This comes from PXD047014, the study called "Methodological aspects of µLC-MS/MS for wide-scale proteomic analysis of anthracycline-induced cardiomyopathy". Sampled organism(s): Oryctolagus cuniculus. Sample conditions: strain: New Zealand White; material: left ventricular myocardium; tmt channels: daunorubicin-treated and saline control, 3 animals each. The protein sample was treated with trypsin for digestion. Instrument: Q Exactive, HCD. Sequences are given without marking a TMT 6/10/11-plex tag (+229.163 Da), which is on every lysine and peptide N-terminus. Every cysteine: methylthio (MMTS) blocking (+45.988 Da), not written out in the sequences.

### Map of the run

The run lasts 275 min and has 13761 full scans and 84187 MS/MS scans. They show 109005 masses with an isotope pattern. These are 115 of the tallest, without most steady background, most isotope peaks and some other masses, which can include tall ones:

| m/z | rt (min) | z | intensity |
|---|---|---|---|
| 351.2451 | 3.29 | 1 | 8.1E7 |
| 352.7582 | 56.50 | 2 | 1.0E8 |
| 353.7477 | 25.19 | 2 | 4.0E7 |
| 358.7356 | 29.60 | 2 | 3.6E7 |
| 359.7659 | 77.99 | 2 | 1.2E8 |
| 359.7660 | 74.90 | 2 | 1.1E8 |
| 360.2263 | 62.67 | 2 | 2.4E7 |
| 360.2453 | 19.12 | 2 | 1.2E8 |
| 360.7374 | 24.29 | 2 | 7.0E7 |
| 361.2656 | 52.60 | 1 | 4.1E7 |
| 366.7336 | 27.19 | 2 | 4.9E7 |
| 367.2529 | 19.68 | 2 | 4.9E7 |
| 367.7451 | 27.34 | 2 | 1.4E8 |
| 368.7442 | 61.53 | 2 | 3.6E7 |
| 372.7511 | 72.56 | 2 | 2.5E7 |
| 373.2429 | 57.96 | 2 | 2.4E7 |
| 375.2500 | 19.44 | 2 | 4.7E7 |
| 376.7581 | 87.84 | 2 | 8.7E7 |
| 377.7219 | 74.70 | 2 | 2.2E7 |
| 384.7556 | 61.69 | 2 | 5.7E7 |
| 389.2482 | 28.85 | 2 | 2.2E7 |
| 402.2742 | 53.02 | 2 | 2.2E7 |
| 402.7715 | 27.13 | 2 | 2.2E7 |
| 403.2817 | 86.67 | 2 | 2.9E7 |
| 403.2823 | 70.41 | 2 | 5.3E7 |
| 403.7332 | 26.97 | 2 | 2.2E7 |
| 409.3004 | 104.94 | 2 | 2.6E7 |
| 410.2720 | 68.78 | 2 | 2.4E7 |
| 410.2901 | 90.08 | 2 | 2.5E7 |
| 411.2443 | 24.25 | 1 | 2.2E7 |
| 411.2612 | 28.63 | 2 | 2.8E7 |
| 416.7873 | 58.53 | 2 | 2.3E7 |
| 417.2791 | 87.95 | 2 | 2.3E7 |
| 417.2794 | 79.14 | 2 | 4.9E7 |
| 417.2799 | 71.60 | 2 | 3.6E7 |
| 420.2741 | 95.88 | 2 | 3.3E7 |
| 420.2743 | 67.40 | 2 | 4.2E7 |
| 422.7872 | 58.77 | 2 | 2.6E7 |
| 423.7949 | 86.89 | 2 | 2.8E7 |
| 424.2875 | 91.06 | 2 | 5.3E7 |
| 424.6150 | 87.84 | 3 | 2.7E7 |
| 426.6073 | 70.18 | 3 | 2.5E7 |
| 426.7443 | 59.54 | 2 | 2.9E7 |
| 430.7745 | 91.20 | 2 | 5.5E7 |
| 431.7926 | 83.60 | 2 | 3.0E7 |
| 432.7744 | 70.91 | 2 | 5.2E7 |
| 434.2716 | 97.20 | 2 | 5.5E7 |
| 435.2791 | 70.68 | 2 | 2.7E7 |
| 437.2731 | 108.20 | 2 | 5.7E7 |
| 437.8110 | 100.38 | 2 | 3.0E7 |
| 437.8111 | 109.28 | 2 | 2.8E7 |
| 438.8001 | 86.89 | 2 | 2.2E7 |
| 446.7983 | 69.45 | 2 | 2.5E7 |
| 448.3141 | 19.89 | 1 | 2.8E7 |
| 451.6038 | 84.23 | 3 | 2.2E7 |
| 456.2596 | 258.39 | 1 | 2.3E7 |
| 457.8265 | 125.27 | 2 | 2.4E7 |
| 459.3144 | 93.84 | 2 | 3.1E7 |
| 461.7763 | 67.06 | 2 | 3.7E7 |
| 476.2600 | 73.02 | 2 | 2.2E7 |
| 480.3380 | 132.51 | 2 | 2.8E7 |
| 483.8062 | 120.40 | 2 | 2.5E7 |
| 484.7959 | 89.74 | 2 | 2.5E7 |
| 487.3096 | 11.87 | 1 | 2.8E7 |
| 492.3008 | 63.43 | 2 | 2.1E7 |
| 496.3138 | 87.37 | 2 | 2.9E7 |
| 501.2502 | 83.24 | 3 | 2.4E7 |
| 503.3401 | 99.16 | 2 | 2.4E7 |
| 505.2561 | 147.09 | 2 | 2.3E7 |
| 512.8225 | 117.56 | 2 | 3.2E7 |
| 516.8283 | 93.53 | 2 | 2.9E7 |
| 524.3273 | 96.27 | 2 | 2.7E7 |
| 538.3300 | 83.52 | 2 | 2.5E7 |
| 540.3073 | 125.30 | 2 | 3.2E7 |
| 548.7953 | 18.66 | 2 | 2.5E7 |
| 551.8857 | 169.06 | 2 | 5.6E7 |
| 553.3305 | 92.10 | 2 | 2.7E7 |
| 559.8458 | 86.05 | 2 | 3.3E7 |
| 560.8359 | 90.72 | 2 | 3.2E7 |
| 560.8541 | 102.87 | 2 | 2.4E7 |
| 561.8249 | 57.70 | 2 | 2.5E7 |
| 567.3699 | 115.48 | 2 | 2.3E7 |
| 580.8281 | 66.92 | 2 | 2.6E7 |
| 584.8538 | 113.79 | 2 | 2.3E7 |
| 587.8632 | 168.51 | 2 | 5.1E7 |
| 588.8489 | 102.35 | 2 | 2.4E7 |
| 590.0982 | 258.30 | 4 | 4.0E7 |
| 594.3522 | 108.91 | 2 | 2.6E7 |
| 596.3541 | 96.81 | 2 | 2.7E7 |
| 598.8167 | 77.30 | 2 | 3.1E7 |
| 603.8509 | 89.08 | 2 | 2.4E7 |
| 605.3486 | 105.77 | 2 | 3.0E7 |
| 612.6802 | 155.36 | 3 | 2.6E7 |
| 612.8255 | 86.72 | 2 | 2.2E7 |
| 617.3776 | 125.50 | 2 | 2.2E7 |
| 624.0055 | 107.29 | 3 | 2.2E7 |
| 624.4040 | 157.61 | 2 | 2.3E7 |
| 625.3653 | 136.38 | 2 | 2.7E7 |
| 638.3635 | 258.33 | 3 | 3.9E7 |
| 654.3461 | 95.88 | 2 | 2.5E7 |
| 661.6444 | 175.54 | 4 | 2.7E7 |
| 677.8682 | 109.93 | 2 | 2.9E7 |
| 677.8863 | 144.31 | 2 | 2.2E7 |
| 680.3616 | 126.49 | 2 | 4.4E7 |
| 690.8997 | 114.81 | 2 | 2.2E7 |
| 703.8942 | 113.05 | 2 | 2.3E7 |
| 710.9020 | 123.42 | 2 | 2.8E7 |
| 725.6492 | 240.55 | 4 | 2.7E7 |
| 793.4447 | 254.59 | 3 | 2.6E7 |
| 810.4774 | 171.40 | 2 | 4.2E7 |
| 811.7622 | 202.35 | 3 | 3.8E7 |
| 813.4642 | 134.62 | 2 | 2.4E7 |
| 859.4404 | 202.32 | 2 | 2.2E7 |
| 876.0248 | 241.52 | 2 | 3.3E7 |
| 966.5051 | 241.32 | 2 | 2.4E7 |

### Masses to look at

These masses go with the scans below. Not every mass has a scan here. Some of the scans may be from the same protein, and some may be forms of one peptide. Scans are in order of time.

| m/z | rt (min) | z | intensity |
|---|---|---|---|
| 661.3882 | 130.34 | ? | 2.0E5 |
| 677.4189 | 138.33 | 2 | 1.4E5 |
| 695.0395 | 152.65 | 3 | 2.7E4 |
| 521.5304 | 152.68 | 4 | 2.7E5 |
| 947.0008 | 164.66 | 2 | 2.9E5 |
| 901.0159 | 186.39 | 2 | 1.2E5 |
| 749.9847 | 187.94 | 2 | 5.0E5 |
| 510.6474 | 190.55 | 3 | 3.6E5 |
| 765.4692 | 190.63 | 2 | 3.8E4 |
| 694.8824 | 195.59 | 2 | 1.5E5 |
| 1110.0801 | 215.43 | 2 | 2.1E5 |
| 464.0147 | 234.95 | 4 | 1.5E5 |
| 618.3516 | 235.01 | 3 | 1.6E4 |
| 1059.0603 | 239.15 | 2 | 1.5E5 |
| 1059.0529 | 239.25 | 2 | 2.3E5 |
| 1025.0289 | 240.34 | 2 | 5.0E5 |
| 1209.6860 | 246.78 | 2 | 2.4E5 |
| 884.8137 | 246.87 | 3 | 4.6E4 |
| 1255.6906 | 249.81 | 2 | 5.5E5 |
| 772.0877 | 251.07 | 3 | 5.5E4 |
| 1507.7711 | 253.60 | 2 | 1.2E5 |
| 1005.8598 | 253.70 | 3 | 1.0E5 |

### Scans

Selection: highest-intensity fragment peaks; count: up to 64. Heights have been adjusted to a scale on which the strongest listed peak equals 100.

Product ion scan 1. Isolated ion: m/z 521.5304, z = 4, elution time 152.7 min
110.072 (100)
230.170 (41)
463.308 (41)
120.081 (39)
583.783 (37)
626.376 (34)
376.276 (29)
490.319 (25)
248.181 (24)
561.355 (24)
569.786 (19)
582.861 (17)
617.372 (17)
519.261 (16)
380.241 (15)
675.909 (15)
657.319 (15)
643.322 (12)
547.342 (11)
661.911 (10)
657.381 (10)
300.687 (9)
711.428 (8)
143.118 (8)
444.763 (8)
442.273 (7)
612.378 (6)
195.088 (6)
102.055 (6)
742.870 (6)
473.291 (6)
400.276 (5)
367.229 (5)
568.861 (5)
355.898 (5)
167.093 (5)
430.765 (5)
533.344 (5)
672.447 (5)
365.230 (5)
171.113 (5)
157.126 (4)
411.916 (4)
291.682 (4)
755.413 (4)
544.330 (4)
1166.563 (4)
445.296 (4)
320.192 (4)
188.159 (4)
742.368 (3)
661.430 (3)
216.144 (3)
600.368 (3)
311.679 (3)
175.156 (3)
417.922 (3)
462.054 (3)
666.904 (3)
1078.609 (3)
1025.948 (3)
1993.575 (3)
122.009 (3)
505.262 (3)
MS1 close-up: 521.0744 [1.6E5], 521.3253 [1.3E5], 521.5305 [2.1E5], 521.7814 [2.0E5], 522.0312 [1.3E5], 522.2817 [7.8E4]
Fragment matches: 376.276 [y1 +K] | 463.308 [y2 +S] | 600.368 [y3 +H] | 300.687 [y3^2+] | 657.381 [y4 +G] | 380.241 [b3^2+ +KGD] | 444.763 [b4^2+ +E] | 519.261 [b5^2+ +C] | 1166.563 [b6 +E] | 583.783 [b6^2+] | 657.319 [b7^2+ +F] | 742.368 [b9^2+ +LG] | 445.296 [y2-18] | 291.682 [y3-18^2+] | 320.192 [y4-18^2+] | 143.118 [internal-LG-28] | 167.093 [internal-GH-28] | 171.113 [internal-LG] | 195.088 [internal-GH] | 102.055 [imm(E)] | 110.072 [imm(H)] | 120.081 [imm(F)] | 230.170 [intact tag] | 742.870 [b9^2+ M+1]
Ranking: {"KGDECEFLGHSK": "99%"}

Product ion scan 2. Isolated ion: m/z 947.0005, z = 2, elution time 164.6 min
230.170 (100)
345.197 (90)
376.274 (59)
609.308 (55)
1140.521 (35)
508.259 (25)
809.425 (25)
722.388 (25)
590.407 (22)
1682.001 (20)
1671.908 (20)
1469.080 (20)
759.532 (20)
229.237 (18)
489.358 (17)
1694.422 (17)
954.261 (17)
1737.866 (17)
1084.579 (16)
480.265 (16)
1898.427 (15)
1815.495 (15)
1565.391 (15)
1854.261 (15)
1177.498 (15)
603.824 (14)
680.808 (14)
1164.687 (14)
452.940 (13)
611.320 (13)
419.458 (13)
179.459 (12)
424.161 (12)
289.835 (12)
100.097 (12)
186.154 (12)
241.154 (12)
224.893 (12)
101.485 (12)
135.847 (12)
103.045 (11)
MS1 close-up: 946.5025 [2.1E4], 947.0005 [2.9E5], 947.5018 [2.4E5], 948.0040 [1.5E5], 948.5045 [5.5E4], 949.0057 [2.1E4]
Fragment matches: 376.274 [y1 +K] | 489.358 [y2 +L] | 590.407 [y3 +T] | 1084.579 [y7] | 345.197 [b1 +D] | 508.259 [b2 +Y] | 609.308 [b3 +T] | 722.388 [b4 +L] | 809.425 [b5 +S] | 1140.521 [b8 +SED] | 480.265 [a2] | 230.170 [intact tag]
Ranking: {"DYTLSSEDYTLK": "99%"}

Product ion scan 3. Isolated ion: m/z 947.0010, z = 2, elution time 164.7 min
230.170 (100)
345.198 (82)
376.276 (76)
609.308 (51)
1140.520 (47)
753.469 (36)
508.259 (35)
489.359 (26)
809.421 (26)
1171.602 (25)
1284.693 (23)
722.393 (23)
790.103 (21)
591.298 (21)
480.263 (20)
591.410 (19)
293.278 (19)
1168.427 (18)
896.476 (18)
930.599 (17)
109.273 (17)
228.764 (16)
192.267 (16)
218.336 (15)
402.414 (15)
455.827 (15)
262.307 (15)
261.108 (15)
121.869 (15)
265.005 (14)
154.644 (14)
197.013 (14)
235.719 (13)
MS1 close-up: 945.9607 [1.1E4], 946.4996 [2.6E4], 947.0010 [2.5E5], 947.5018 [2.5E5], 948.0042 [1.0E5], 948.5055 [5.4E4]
Same precursor as scan 2 and at about the same time. Shared peaks include scan 2's b1, b2, b3, b4, b5, b8, y1 and y2.
Fragment matches: 376.276 [y1 +K] | 489.359 [y2 +L] | 753.469 [y4 +YT] | 1171.602 [y8] | 1284.693 [y9 +L] | 345.198 [b1 +D] | 508.259 [b2 +Y] | 609.308 [b3 +T] | 722.393 [b4 +L] | 809.421 [b5 +S] | 1140.520 [b8 +SED] | 591.298 [b3-18] | 480.263 [a2] | 230.170 [intact tag]
Ranking: {"DYTLSSEDYTLK": "99%"}

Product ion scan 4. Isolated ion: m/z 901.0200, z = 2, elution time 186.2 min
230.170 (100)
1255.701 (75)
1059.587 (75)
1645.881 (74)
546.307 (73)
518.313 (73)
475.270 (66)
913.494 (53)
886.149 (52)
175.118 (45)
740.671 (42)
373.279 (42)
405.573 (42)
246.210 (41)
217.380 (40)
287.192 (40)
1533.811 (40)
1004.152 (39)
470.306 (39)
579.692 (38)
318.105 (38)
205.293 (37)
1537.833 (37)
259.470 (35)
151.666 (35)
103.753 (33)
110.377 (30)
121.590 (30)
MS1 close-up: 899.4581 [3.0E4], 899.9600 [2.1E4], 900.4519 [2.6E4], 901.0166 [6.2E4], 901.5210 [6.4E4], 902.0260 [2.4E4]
Fragment matches: 175.118 [y1 +R] | 1059.587 [y11] | 1255.701 [y13 +PV] | 287.192 [b1 +G] | 475.270 [b3 +ST] | 546.307 [b4 +A] | 913.494 [b9] | 518.313 [a4] | 230.170 [intact tag]
Ranking: {"GSTAPVGGGVFPAISVR": "90%"}

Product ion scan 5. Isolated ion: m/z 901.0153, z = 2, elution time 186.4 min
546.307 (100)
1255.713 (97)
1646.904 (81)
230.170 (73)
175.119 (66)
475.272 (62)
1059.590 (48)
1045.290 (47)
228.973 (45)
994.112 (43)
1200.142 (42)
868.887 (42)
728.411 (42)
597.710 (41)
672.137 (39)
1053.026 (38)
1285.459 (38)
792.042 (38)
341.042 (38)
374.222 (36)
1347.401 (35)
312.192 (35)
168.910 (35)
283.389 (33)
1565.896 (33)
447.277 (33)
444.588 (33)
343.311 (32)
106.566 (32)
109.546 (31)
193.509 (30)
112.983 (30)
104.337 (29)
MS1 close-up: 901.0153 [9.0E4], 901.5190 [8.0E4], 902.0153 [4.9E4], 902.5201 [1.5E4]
Same precursor as scan 4 and at about the same time. The peaks in common include that scan's b3, b4, y1, y11 and y13.
Fragment matches: 175.119 [y1 +R] | 1059.590 [y11] | 1255.713 [y13 +PV] | 374.222 [b2 +GS] | 475.272 [b3 +T] | 546.307 [b4 +A] | 447.277 [a3] | 230.170 [intact tag]
Ranking: {"GSTAPVGGGVFPAISVR": "90%"}

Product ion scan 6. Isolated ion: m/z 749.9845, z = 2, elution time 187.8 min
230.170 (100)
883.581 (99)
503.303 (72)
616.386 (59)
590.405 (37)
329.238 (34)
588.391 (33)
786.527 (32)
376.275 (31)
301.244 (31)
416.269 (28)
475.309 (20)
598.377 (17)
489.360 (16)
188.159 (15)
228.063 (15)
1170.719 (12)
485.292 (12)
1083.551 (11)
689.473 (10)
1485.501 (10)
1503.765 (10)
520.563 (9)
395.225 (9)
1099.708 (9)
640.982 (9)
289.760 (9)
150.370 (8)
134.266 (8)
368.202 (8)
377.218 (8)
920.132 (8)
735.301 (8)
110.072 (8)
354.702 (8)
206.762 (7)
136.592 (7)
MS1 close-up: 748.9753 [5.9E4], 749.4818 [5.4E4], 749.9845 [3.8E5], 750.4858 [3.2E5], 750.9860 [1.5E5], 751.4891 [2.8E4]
Fragment matches: 376.275 [y1 +K] | 489.360 [y2 +L] | 590.405 [y3 +T] | 689.473 [y4 +V] | 786.527 [y5 +P] | 883.581 [y6 +P] | 1170.719 [y9 +SSL] | 329.238 [b1 +V] | 416.269 [b2 +S] | 503.303 [b3 +S] | 616.386 [b4 +L] | 485.292 [b3-18] | 598.377 [b4-18] | 301.244 [a1] | 475.309 [a3] | 588.391 [a4] | 395.225 [internal-SLPP] | 230.170 [intact tag]
Ranking: {"VSSLPPVTLK": "99%"}

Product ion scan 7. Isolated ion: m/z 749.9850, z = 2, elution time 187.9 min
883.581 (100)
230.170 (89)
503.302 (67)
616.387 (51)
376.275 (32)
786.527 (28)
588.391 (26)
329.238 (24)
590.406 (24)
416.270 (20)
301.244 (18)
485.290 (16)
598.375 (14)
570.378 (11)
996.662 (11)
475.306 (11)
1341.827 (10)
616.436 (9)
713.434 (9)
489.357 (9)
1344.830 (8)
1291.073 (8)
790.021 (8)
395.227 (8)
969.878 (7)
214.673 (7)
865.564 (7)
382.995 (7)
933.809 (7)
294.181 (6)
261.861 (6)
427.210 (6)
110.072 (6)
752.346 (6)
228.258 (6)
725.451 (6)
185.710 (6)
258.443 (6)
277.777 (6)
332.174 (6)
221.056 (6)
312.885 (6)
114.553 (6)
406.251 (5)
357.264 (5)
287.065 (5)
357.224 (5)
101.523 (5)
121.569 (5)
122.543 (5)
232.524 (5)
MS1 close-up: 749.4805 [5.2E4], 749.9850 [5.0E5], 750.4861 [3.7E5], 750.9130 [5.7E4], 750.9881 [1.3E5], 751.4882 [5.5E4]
The same precursor as scan 6 and at about the same time. Recurring here: scan 6's b2, b3, b4, y1, y2, y3, y5 and y6.
Fragment matches: 376.275 [y1 +K] | 489.357 [y2 +L] | 590.406 [y3 +T] | 786.527 [y5 +PV] | 883.581 [y6 +P] | 996.662 [y7 +L] | 329.238 [b1 +V] | 416.270 [b2 +S] | 503.302 [b3 +S] | 616.387 [b4 +L] | 713.434 [b5 +P] | 865.564 [y6-18] | 485.290 [b3-18] | 598.375 [b4-18] | 301.244 [a1] | 475.306 [a3] | 588.391 [a4] | 294.181 [internal-PPV] | 395.227 [internal-SLPP] | 230.170 [intact tag]
Ranking: {"VSSLPPVTLK": "99%"}

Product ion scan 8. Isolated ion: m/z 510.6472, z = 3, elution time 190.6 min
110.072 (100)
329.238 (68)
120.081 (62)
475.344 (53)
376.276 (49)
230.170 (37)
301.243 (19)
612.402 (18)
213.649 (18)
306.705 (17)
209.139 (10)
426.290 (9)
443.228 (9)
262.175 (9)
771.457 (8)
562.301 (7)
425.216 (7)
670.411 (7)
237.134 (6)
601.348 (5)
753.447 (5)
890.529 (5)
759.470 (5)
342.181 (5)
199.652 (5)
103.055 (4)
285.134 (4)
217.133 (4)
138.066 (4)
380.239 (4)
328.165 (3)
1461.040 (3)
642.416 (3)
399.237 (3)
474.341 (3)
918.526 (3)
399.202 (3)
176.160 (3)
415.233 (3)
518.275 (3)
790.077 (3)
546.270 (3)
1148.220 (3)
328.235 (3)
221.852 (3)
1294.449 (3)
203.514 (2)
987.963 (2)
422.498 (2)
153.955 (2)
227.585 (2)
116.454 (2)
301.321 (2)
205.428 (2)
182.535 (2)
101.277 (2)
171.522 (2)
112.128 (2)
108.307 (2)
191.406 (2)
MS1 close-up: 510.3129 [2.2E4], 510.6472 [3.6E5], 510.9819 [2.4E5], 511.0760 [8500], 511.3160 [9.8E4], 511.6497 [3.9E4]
Fragment matches: 376.276 [y1 +K] | 475.344 [y2 +V] | 612.402 [y3 +H] | 306.705 [y3^2+] | 759.470 [y4 +F] | 380.239 [y4^2+] | 601.348 [y8^2+] | 329.238 [b1 +V] | 426.290 [b2 +P] | 670.411 [b4 +PF] | 771.457 [b5 +T] | 918.526 [b6 +F] | 753.447 [b5-18] | 301.243 [a1] | 642.416 [a4] | 890.529 [a6] | 209.139 [internal-HV-28] | 237.134 [internal-HV] | 285.134 [internal-FH] | 342.181 [internal-PPF] | 443.228 [internal-PPFT] | 110.072 [imm(H)] | 120.081 [imm(F)] | 230.170 [intact tag]
Ranking: {"VPPFTFHVK": "99%"}

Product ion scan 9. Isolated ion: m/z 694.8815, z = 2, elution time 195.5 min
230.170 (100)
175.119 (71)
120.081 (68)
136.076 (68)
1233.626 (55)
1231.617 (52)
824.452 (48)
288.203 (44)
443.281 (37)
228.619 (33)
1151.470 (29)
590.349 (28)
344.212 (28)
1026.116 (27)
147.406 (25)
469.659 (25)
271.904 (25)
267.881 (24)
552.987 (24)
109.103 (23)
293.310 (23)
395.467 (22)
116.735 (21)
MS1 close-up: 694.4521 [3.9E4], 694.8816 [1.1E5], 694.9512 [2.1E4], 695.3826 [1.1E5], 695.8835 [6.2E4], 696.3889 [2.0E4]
Fragment matches: 175.119 [y1 +R] | 344.212 [b1 +N] | 443.281 [b2 +V] | 590.349 [b3 +F] | 824.452 [b5 +SF] | 120.081 [imm(F)] | 136.076 [imm(Y)] | 230.170 [intact tag]
Ranking: {"NVFSFYLNR": "75%"}

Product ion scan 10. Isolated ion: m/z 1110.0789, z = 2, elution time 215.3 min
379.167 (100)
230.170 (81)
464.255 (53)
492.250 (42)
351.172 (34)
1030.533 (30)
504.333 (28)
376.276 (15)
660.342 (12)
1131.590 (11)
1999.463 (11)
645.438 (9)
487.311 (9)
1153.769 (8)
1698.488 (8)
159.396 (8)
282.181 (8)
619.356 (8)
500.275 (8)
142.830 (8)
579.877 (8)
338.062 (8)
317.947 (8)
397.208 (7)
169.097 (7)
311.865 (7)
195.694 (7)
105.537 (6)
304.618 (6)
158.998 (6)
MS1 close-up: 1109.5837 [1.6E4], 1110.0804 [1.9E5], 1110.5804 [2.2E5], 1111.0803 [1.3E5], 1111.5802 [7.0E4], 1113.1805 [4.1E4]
Fragment matches: 376.276 [y1 +K] | 504.333 [y2 +Q] | 619.356 [y3 +D] | 1030.533 [y7] | 1131.590 [y8 +T] | 379.167 [b1 +C] | 492.250 [b2 +I] | 660.342 [b4 +PA] | 487.311 [y2-17] | 351.172 [a1] | 464.255 [a2] | 169.097 [internal-PA] | 282.181 [internal-IPA] | 397.208 [internal-PALD] | 230.170 [intact tag]
Ranking: {"CIPALDSLTPANEDQK": "99%"}

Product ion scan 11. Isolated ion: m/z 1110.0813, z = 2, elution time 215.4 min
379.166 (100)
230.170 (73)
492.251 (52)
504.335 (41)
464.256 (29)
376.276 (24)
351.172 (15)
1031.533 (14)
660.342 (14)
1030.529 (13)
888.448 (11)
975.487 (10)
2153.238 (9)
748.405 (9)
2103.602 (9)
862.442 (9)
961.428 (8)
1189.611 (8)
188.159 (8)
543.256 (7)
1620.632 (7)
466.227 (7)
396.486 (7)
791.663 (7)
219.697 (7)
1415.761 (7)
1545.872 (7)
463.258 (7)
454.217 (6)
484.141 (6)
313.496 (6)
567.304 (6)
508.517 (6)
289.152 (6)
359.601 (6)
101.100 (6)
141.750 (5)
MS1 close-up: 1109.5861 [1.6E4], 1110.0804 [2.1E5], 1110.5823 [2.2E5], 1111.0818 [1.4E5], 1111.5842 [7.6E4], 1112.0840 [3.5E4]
The same precursor as scan 10 and at about the same time. Recurring here: that scan's b1, b2, b4, y1, y2 and y7.
Fragment matches: 376.276 [y1 +K] | 504.335 [y2 +Q] | 748.405 [y4 +ED] | 862.442 [y5 +N] | 1030.529 [y7 +PA] | 379.166 [b1 +C] | 492.251 [b2 +I] | 660.342 [b4 +PA] | 888.448 [b6 +LD] | 975.487 [b7 +S] | 1189.611 [b9 +LT] | 351.172 [a1] | 464.256 [a2] | 230.170 [intact tag] | 1031.533 [y7 M+1]
Ranking: {"CIPALDSLTPANEDQK": "99%"}

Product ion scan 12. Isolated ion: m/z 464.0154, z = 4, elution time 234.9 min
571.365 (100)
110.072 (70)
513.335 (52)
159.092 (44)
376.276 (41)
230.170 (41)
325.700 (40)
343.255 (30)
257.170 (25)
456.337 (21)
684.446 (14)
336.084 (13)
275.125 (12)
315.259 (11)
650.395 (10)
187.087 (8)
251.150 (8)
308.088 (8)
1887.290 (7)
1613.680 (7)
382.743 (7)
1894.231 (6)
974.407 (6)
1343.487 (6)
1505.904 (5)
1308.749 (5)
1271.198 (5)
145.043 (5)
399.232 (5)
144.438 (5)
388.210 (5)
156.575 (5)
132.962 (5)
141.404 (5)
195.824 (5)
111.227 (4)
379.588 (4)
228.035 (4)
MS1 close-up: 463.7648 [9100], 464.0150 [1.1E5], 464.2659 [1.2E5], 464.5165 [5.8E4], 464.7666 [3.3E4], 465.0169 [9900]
Fragment matches: 376.276 [y1 +K] | 513.335 [y2 +H] | 257.170 [y2^2+] | 650.395 [y3 +H] | 325.700 [y3^2+] | 343.255 [b1 +L] | 456.337 [b2 +L] | 571.365 [b3 +D] | 684.446 [b4 +I] | 315.259 [a1] | 251.150 [internal-IH] | 275.125 [internal-HH] | 308.088 [internal-CW-28] | 336.084 [internal-CW] | 388.210 [internal-IHH] | 110.072 [imm(H)] | 159.092 [imm(W)] | 230.170 [intact tag]
Ranking: {"LLDIACWIHHK": "99%"}

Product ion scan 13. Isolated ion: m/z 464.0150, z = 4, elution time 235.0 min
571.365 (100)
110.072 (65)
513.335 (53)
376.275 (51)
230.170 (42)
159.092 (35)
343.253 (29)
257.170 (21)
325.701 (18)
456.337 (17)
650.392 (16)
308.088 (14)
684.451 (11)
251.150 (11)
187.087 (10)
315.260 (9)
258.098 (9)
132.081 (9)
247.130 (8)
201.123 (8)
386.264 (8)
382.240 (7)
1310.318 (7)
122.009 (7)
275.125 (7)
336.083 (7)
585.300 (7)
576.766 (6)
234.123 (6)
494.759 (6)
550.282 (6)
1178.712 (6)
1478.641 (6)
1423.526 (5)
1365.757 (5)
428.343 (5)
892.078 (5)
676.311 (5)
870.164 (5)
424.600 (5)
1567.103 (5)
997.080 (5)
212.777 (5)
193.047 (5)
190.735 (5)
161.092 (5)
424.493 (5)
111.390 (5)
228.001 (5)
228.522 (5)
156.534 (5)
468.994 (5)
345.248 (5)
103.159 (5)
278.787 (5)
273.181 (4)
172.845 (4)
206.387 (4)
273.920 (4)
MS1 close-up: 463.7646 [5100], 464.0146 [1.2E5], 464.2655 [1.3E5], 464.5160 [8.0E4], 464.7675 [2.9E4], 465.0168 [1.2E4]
The same precursor as scan 12 and at about the same time. The peaks in common include scan 12's b2, b3, b4, y1, y2, y2^2+, y3 and y3^2+.
Fragment matches: 376.275 [y1 +K] | 513.335 [y2 +H] | 257.170 [y2^2+] | 650.392 [y3 +H] | 325.701 [y3^2+] | 382.240 [y4^2+ +I] | 585.300 [y7^2+ +ACW] | 343.253 [b1 +L] | 456.337 [b2 +L] | 571.365 [b3 +D] | 684.451 [b4 +I] | 315.260 [a1] | 428.343 [a2] | 247.130 [internal-HH-28] | 251.150 [internal-IH] | 275.125 [internal-HH] | 308.088 [internal-CW-28] | 336.083 [internal-CW] | 110.072 [imm(H)] | 159.092 [imm(W)] | 230.170 [intact tag]
Ranking: {"LLDIACWIHHK": "99%"}

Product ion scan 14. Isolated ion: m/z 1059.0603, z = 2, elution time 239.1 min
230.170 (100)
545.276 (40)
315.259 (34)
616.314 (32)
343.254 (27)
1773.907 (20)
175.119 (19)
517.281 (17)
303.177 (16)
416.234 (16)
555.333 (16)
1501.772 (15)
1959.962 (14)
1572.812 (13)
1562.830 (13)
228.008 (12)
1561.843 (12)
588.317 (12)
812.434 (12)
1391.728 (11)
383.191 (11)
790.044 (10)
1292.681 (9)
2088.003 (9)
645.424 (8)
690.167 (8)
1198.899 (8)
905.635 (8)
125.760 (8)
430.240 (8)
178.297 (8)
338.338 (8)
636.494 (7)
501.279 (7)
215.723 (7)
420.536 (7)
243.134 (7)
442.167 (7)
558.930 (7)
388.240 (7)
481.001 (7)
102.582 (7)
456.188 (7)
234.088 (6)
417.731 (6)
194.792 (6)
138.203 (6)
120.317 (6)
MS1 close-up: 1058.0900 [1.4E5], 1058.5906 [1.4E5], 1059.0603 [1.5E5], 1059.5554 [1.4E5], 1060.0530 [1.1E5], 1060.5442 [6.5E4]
Fragment matches: 175.119 [y1 +R] | 303.177 [y2 +Q] | 416.234 [b2 +GE] | 545.276 [b3 +E] | 616.314 [b4 +A] | 812.434 [b6 +PV] | 388.240 [a2] | 517.281 [a3] | 588.317 [a4] | 230.170 [intact tag]
Ranking: {"GEEAPVIVGSALCALEQR": "90%"}

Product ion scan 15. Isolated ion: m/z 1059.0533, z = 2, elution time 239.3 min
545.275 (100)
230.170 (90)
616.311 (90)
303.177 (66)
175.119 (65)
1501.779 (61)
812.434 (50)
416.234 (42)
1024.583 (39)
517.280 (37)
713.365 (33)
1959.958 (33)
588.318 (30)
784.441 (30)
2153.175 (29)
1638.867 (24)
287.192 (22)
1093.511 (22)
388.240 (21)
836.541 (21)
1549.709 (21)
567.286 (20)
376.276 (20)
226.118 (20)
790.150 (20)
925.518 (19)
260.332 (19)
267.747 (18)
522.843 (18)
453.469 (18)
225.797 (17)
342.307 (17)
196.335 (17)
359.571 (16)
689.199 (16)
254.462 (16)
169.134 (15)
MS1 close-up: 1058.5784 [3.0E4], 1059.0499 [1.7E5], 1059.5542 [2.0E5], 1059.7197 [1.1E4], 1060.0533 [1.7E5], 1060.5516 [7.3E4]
Same precursor as scan 14 and at about the same time. The peaks in common include scan 14's b2, b3, b4, b6, y1 and y2.
Fragment matches: 175.119 [y1 +R] | 303.177 [y2 +Q] | 1093.511 [y10] | 287.192 [b1 +G] | 416.234 [b2 +E] | 545.275 [b3 +E] | 616.311 [b4 +A] | 713.365 [b5 +P] | 812.434 [b6 +V] | 925.518 [b7 +I] | 1024.583 [b8 +V] | 388.240 [a2] | 517.280 [a3] | 588.318 [a4] | 784.441 [a6] | 230.170 [intact tag]
Ranking: {"GEEAPVIVGSALCALEQR": "99%"}

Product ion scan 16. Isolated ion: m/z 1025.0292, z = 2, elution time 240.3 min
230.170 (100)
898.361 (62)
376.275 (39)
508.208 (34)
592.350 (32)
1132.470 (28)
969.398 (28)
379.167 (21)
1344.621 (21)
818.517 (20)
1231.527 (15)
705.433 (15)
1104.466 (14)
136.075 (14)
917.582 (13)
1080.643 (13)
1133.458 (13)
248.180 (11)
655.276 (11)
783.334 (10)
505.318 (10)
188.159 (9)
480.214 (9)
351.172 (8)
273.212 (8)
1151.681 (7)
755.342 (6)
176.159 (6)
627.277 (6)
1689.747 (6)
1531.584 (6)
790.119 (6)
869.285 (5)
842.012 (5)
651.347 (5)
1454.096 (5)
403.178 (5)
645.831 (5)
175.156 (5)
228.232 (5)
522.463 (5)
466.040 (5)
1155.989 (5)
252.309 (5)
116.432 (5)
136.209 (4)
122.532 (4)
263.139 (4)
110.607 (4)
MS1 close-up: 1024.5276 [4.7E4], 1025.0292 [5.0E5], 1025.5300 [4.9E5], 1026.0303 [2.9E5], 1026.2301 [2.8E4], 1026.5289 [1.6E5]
Fragment matches: 376.275 [y1 +K] | 505.318 [y2 +E] | 592.350 [y3 +S] | 705.433 [y4 +L] | 818.517 [y5 +L] | 917.582 [y6 +V] | 1080.643 [y7 +Y] | 1151.681 [y8 +A] | 379.167 [b1 +C] | 508.208 [b2 +E] | 655.276 [b3 +F] | 783.334 [b4 +Q] | 898.361 [b5 +D] | 969.398 [b6 +A] | 1132.470 [b7 +Y] | 1231.527 [b8 +V] | 1344.621 [b9 +L] | 351.172 [a1] | 480.214 [a2] | 627.277 [a3] | 755.342 [a4] | 1104.466 [a7] | 263.139 [internal-YV] | 136.075 [imm(Y)] | 230.170 [intact tag]
Ranking: {"CEFQDAYVLLSEK": "99%"}

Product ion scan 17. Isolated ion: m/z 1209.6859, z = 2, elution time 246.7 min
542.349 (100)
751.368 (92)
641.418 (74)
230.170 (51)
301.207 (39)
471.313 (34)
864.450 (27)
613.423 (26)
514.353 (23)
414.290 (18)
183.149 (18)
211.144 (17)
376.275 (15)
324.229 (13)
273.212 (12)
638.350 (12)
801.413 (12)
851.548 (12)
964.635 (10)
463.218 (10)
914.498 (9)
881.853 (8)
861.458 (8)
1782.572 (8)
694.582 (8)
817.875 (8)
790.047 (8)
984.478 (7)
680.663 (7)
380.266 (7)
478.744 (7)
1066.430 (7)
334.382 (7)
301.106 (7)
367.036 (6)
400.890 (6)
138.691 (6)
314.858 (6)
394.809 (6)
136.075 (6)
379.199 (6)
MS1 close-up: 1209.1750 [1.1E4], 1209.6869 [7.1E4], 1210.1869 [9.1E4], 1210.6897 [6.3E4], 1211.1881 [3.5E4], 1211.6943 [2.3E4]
Fragment matches: 376.275 [y1 +K] | 751.368 [y4 +PCE] | 864.450 [y5 +I] | 301.207 [b1 +A] | 414.290 [b2 +I] | 471.313 [b3 +G] | 542.349 [b4 +A] | 641.418 [b5 +V] | 851.548 [b7 +PL] | 964.635 [b8 +I] | 273.212 [a1] | 514.353 [a4] | 613.423 [a5] | 183.149 [internal-PL-28] | 211.144 [internal-PL] | 324.229 [internal-PLI] | 463.218 [internal-GEYI] | 638.350 [internal-PLIQGE] | 136.075 [imm(Y)] | 230.170 [intact tag]
Ranking: {"AIGAVPLIQGEYIIPCEK": "99%"}

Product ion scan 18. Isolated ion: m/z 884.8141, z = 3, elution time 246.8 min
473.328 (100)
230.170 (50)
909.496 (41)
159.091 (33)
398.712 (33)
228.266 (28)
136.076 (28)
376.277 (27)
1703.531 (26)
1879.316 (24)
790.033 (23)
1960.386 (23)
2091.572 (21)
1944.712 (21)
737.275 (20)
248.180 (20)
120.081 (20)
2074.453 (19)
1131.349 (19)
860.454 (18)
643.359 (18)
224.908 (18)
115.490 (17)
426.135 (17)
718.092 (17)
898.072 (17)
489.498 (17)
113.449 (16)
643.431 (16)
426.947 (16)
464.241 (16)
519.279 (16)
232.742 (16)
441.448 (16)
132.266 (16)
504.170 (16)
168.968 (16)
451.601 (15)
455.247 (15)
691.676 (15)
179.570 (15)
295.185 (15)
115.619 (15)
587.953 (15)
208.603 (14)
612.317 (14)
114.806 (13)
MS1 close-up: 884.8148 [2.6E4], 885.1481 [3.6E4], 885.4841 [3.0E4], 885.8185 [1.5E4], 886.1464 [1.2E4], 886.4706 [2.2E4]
Fragment matches: 376.277 [y1 +K] | 473.328 [y2 +P] | 643.431 [y4 +GL] | 398.712 [b5^2+] | 909.496 [b6 +I] | 455.247 [b6^2+] | 519.279 [b7^2+ +Q] | 612.317 [b8^2+ +W] | 159.091 [imm(W)] | 230.170 [intact tag]
Ranking: {"HTDNVIQWLNAMDEIGLPK": "90%"}

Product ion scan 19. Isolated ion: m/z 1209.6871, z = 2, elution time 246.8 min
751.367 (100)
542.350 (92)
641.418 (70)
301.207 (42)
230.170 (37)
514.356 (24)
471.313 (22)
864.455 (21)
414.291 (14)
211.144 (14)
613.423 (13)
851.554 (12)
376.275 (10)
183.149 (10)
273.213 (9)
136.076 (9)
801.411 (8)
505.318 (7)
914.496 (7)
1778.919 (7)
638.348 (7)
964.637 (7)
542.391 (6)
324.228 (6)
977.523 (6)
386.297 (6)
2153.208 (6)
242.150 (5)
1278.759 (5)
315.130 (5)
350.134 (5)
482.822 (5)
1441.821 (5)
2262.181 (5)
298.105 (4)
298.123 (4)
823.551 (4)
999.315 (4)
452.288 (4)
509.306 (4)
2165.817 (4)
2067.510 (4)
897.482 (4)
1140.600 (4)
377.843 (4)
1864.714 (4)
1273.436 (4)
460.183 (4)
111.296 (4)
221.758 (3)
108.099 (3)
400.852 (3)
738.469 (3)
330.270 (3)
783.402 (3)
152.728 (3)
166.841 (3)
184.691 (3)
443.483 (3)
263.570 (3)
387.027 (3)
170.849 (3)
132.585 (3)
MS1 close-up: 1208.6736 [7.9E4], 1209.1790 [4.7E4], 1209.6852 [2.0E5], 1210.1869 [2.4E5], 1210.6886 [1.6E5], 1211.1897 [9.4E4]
The same precursor as scan 17 and at about the same time. Recurring here: scan 17's b3, b4, b5, b7, b8, y1, y4 and y5.
Fragment matches: 376.275 [y1 +K] | 505.318 [y2 +E] | 751.367 [y4 +PC] | 864.455 [y5 +I] | 1140.600 [y7 +YI] | 301.207 [b1 +A] | 414.291 [b2 +I] | 471.313 [b3 +G] | 542.350 [b4 +A] | 641.418 [b5 +V] | 738.469 [b6 +P] | 851.554 [b7 +L] | 964.637 [b8 +I] | 1278.759 [b11 +QGE] | 1441.821 [b12 +Y] | 273.213 [a1] | 386.297 [a2] | 514.356 [a4] | 613.423 [a5] | 183.149 [internal-PL-28] | 211.144 [internal-PL] | 242.150 [internal-IQ] | 315.130 [internal-QGE] | 324.228 [internal-PLI] | 350.134 [internal-GEY] | 452.288 [internal-PLIQ] | 509.306 [internal-PLIQG] | 638.348 [internal-PLIQGE] | 136.076 [imm(Y)] | 230.170 [intact tag]
Ranking: {"AIGAVPLIQGEYIIPCEK": "99%"}

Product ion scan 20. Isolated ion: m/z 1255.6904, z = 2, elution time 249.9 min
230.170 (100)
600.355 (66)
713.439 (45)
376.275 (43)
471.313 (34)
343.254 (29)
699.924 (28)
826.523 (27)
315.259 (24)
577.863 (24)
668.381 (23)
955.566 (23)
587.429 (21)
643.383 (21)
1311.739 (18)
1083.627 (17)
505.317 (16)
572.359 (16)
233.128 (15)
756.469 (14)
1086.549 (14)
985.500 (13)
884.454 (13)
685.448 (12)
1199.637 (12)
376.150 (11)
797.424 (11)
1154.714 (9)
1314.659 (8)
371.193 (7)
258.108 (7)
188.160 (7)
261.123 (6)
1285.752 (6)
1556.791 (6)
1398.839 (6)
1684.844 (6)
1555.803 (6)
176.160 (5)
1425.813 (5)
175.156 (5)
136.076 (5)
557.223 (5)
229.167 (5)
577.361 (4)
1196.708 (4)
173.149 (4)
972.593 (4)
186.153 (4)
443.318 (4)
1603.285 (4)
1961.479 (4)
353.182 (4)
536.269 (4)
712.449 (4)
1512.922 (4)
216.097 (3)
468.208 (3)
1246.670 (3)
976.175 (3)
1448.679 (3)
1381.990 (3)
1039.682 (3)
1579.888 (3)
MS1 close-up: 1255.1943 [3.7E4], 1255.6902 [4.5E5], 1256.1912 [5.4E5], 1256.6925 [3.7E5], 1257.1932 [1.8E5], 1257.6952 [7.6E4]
Fragment matches: 376.275 [y1 +K] | 505.317 [y2 +E] | 668.381 [y3 +Y] | 797.424 [y4 +E] | 884.454 [y5 +S] | 985.500 [y6 +T] | 1086.549 [y7 +T] | 1199.637 [y8 +I] | 1314.659 [y9 +D] | 1555.803 [y11 +QL] | 1684.844 [y12 +E] | 343.254 [b1 +I] | 471.313 [b2 +Q] | 600.355 [b3 +E] | 713.439 [b4 +I] | 826.523 [b5 +I] | 955.566 [b6 +E] | 1083.627 [b7 +Q] | 1196.708 [b8 +L] | 1311.739 [b9 +D] | 315.259 [a1] | 443.318 [a2] | 572.359 [a3] | 685.448 [a4] | 1246.670 [p-18^2+] | 258.108 [internal-QE] | 353.182 [internal-QEI-18] | 371.193 [internal-QEI] | 136.076 [imm(Y)] | 230.170 [intact tag]
Ranking: {"IQEIIEQLDITTSEYEK": "99%"}

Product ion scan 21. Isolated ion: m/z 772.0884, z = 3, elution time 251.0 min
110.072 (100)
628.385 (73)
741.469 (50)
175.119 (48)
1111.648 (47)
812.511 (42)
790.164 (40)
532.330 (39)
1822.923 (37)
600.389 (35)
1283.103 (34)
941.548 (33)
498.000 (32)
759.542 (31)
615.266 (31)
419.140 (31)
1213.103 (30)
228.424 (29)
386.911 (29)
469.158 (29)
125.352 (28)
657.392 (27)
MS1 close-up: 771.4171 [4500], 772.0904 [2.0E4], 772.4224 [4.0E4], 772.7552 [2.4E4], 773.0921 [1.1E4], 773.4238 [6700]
Fragment matches: 175.119 [y1 +R] | 532.330 [y4 +MLI] | 628.385 [b4] | 741.469 [b5 +L] | 812.511 [b6 +A] | 941.548 [b7 +E] | 1111.648 [b9 +VA] | 600.389 [a4] | 110.072 [imm(H)]
Ranking: {"LEGVLAEVAQHYQDMLIR": "90%"}

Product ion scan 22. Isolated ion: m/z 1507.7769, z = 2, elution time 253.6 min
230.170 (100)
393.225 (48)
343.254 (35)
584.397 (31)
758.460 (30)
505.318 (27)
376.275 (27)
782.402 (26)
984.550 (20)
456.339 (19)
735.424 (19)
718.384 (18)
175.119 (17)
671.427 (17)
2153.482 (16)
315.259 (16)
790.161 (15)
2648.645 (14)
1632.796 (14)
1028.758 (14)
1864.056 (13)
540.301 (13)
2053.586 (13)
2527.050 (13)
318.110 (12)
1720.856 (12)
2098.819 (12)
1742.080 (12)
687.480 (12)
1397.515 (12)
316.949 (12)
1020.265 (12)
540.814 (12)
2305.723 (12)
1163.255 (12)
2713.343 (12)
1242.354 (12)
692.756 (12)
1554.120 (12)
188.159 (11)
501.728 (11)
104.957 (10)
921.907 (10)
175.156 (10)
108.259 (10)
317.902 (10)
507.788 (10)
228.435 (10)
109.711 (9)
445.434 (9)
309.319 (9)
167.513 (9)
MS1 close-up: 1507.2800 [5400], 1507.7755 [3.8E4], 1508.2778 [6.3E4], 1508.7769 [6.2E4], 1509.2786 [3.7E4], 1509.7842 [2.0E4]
Fragment matches: 376.275 [y1 +K] | 505.318 [y2 +E] | 735.424 [y4 +MV] | 343.254 [b1 +I] | 456.339 [b2 +L] | 584.397 [b3 +Q] | 671.427 [b4 +S] | 758.460 [b5 +S] | 984.550 [b7 +PE] | 315.259 [a1] | 318.110 [internal-DAM] | 230.170 [intact tag]
Ranking: {"ILQSSPEIGYDAMLGDFVNMVEK": "90%"}

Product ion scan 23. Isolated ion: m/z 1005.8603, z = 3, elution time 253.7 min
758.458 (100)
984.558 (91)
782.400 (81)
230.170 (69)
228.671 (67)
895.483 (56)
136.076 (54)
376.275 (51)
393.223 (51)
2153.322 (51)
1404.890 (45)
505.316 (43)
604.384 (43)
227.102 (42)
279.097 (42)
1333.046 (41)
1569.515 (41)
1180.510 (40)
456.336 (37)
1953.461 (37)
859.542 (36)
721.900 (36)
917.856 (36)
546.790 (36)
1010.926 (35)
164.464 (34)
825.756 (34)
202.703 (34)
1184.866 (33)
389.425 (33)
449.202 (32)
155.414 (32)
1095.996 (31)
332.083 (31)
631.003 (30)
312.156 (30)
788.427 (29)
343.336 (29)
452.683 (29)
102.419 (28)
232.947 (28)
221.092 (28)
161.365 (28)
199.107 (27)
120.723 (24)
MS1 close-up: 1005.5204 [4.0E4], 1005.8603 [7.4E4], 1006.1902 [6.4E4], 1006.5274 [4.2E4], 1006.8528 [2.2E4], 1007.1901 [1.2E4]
Fragment matches: 376.275 [y1 +K] | 505.316 [y2 +E] | 604.384 [y3 +V] | 456.336 [b2 +IL] | 758.458 [b5 +QSS] | 984.558 [b7 +PE] | 449.202 [internal-IGYD] | 136.076 [imm(Y)] | 230.170 [intact tag]
Ranking: {"ILQSSPEIGYDAMLGDFVNMVEK picked at isotope +1": "85%"}

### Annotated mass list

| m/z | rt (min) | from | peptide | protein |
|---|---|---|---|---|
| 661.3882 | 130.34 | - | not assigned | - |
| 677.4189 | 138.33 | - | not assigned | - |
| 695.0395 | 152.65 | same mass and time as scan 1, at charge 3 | KGDECEFLGHSK | TUFM |
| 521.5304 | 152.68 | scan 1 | KGDECEFLGHSK | TUFM |
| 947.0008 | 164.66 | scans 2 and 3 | DYTLSSEDYTLK | Cathepsin D (A5HC45) |
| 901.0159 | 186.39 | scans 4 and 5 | GSTAPVGGGVFPAISVR | PDIA6 |
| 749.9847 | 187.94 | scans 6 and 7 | VSSLPPVTLK | Cathepsin D (A5HC45) |
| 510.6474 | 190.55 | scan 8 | VPPFTFHVK | Caveolae associated protein 1 (G1U315) |
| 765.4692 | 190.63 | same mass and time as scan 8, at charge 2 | VPPFTFHVK | Caveolae associated protein 1 (G1U315) |
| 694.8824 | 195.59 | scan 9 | NVFSFYLNR (uncertain) | Cathepsin D (A5HC45), if the peptide is right |
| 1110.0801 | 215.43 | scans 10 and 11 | CIPALDSLTPANEDQK | HSPD1 |
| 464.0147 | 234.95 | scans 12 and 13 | LLDIACWIHHK | Cathepsin D (A5HC45) |
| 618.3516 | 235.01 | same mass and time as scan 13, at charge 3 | LLDIACWIHHK | Cathepsin D (A5HC45) |
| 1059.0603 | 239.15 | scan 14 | GEEAPVIVGSALCALEQR | TUFM |
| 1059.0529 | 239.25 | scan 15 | GEEAPVIVGSALCALEQR | TUFM |
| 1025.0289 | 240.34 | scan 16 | CEFQDAYVLLSEK | HSPD1 |
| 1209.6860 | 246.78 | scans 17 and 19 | AIGAVPLIQGEYIIPCEK | Cathepsin D (A5HC45) |
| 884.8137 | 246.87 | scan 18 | HTDNVIQWLNAMDEIGLPK | IQGAP1 |
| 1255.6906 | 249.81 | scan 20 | IQEIIEQLDITTSEYEK | HSPD1 |
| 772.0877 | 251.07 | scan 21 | LEGVLAEVAQHYQDMLIR | IQGAP1 |
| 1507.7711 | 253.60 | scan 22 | ILQSSPEIGYDAMLGDFVNMVEK | HSPD1 |
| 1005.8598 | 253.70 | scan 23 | ILQSSPEIGYDAMLGDFVNMVEK picked at isotope +1 | HSPD1 |

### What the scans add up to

- Scans 1, 14 and 15: 2 peptides of Elongation factor Tu (TUFM, G1SI29). These scans cover residues 214-231 and 290-301 of its 456 residues.
- Scans 2, 3, 6, 7, 12, 13, 17 and 19: 4 peptides of Cathepsin D (A5HC45). These scans cover residues 15-25, 211-238 and 243-254 of its 292 residues. Scan 9 may belong here too.
- Scans 10, 11, 16, 20, 22 and 23: 4 peptides of 60 kDa heat shock protein, mitochondrial (HSPD1, G1T3Y8). These scans cover residues 237-249, 371-387, 447-462 and 494-516 of its 573 residues.
- Scans 18 and 21: 2 peptides of Ras GTPase-activating-like protein IQGAP1 (IQGAP1, U3KM82). These scans cover residues 182-200 and 638-655 of its 1727 residues.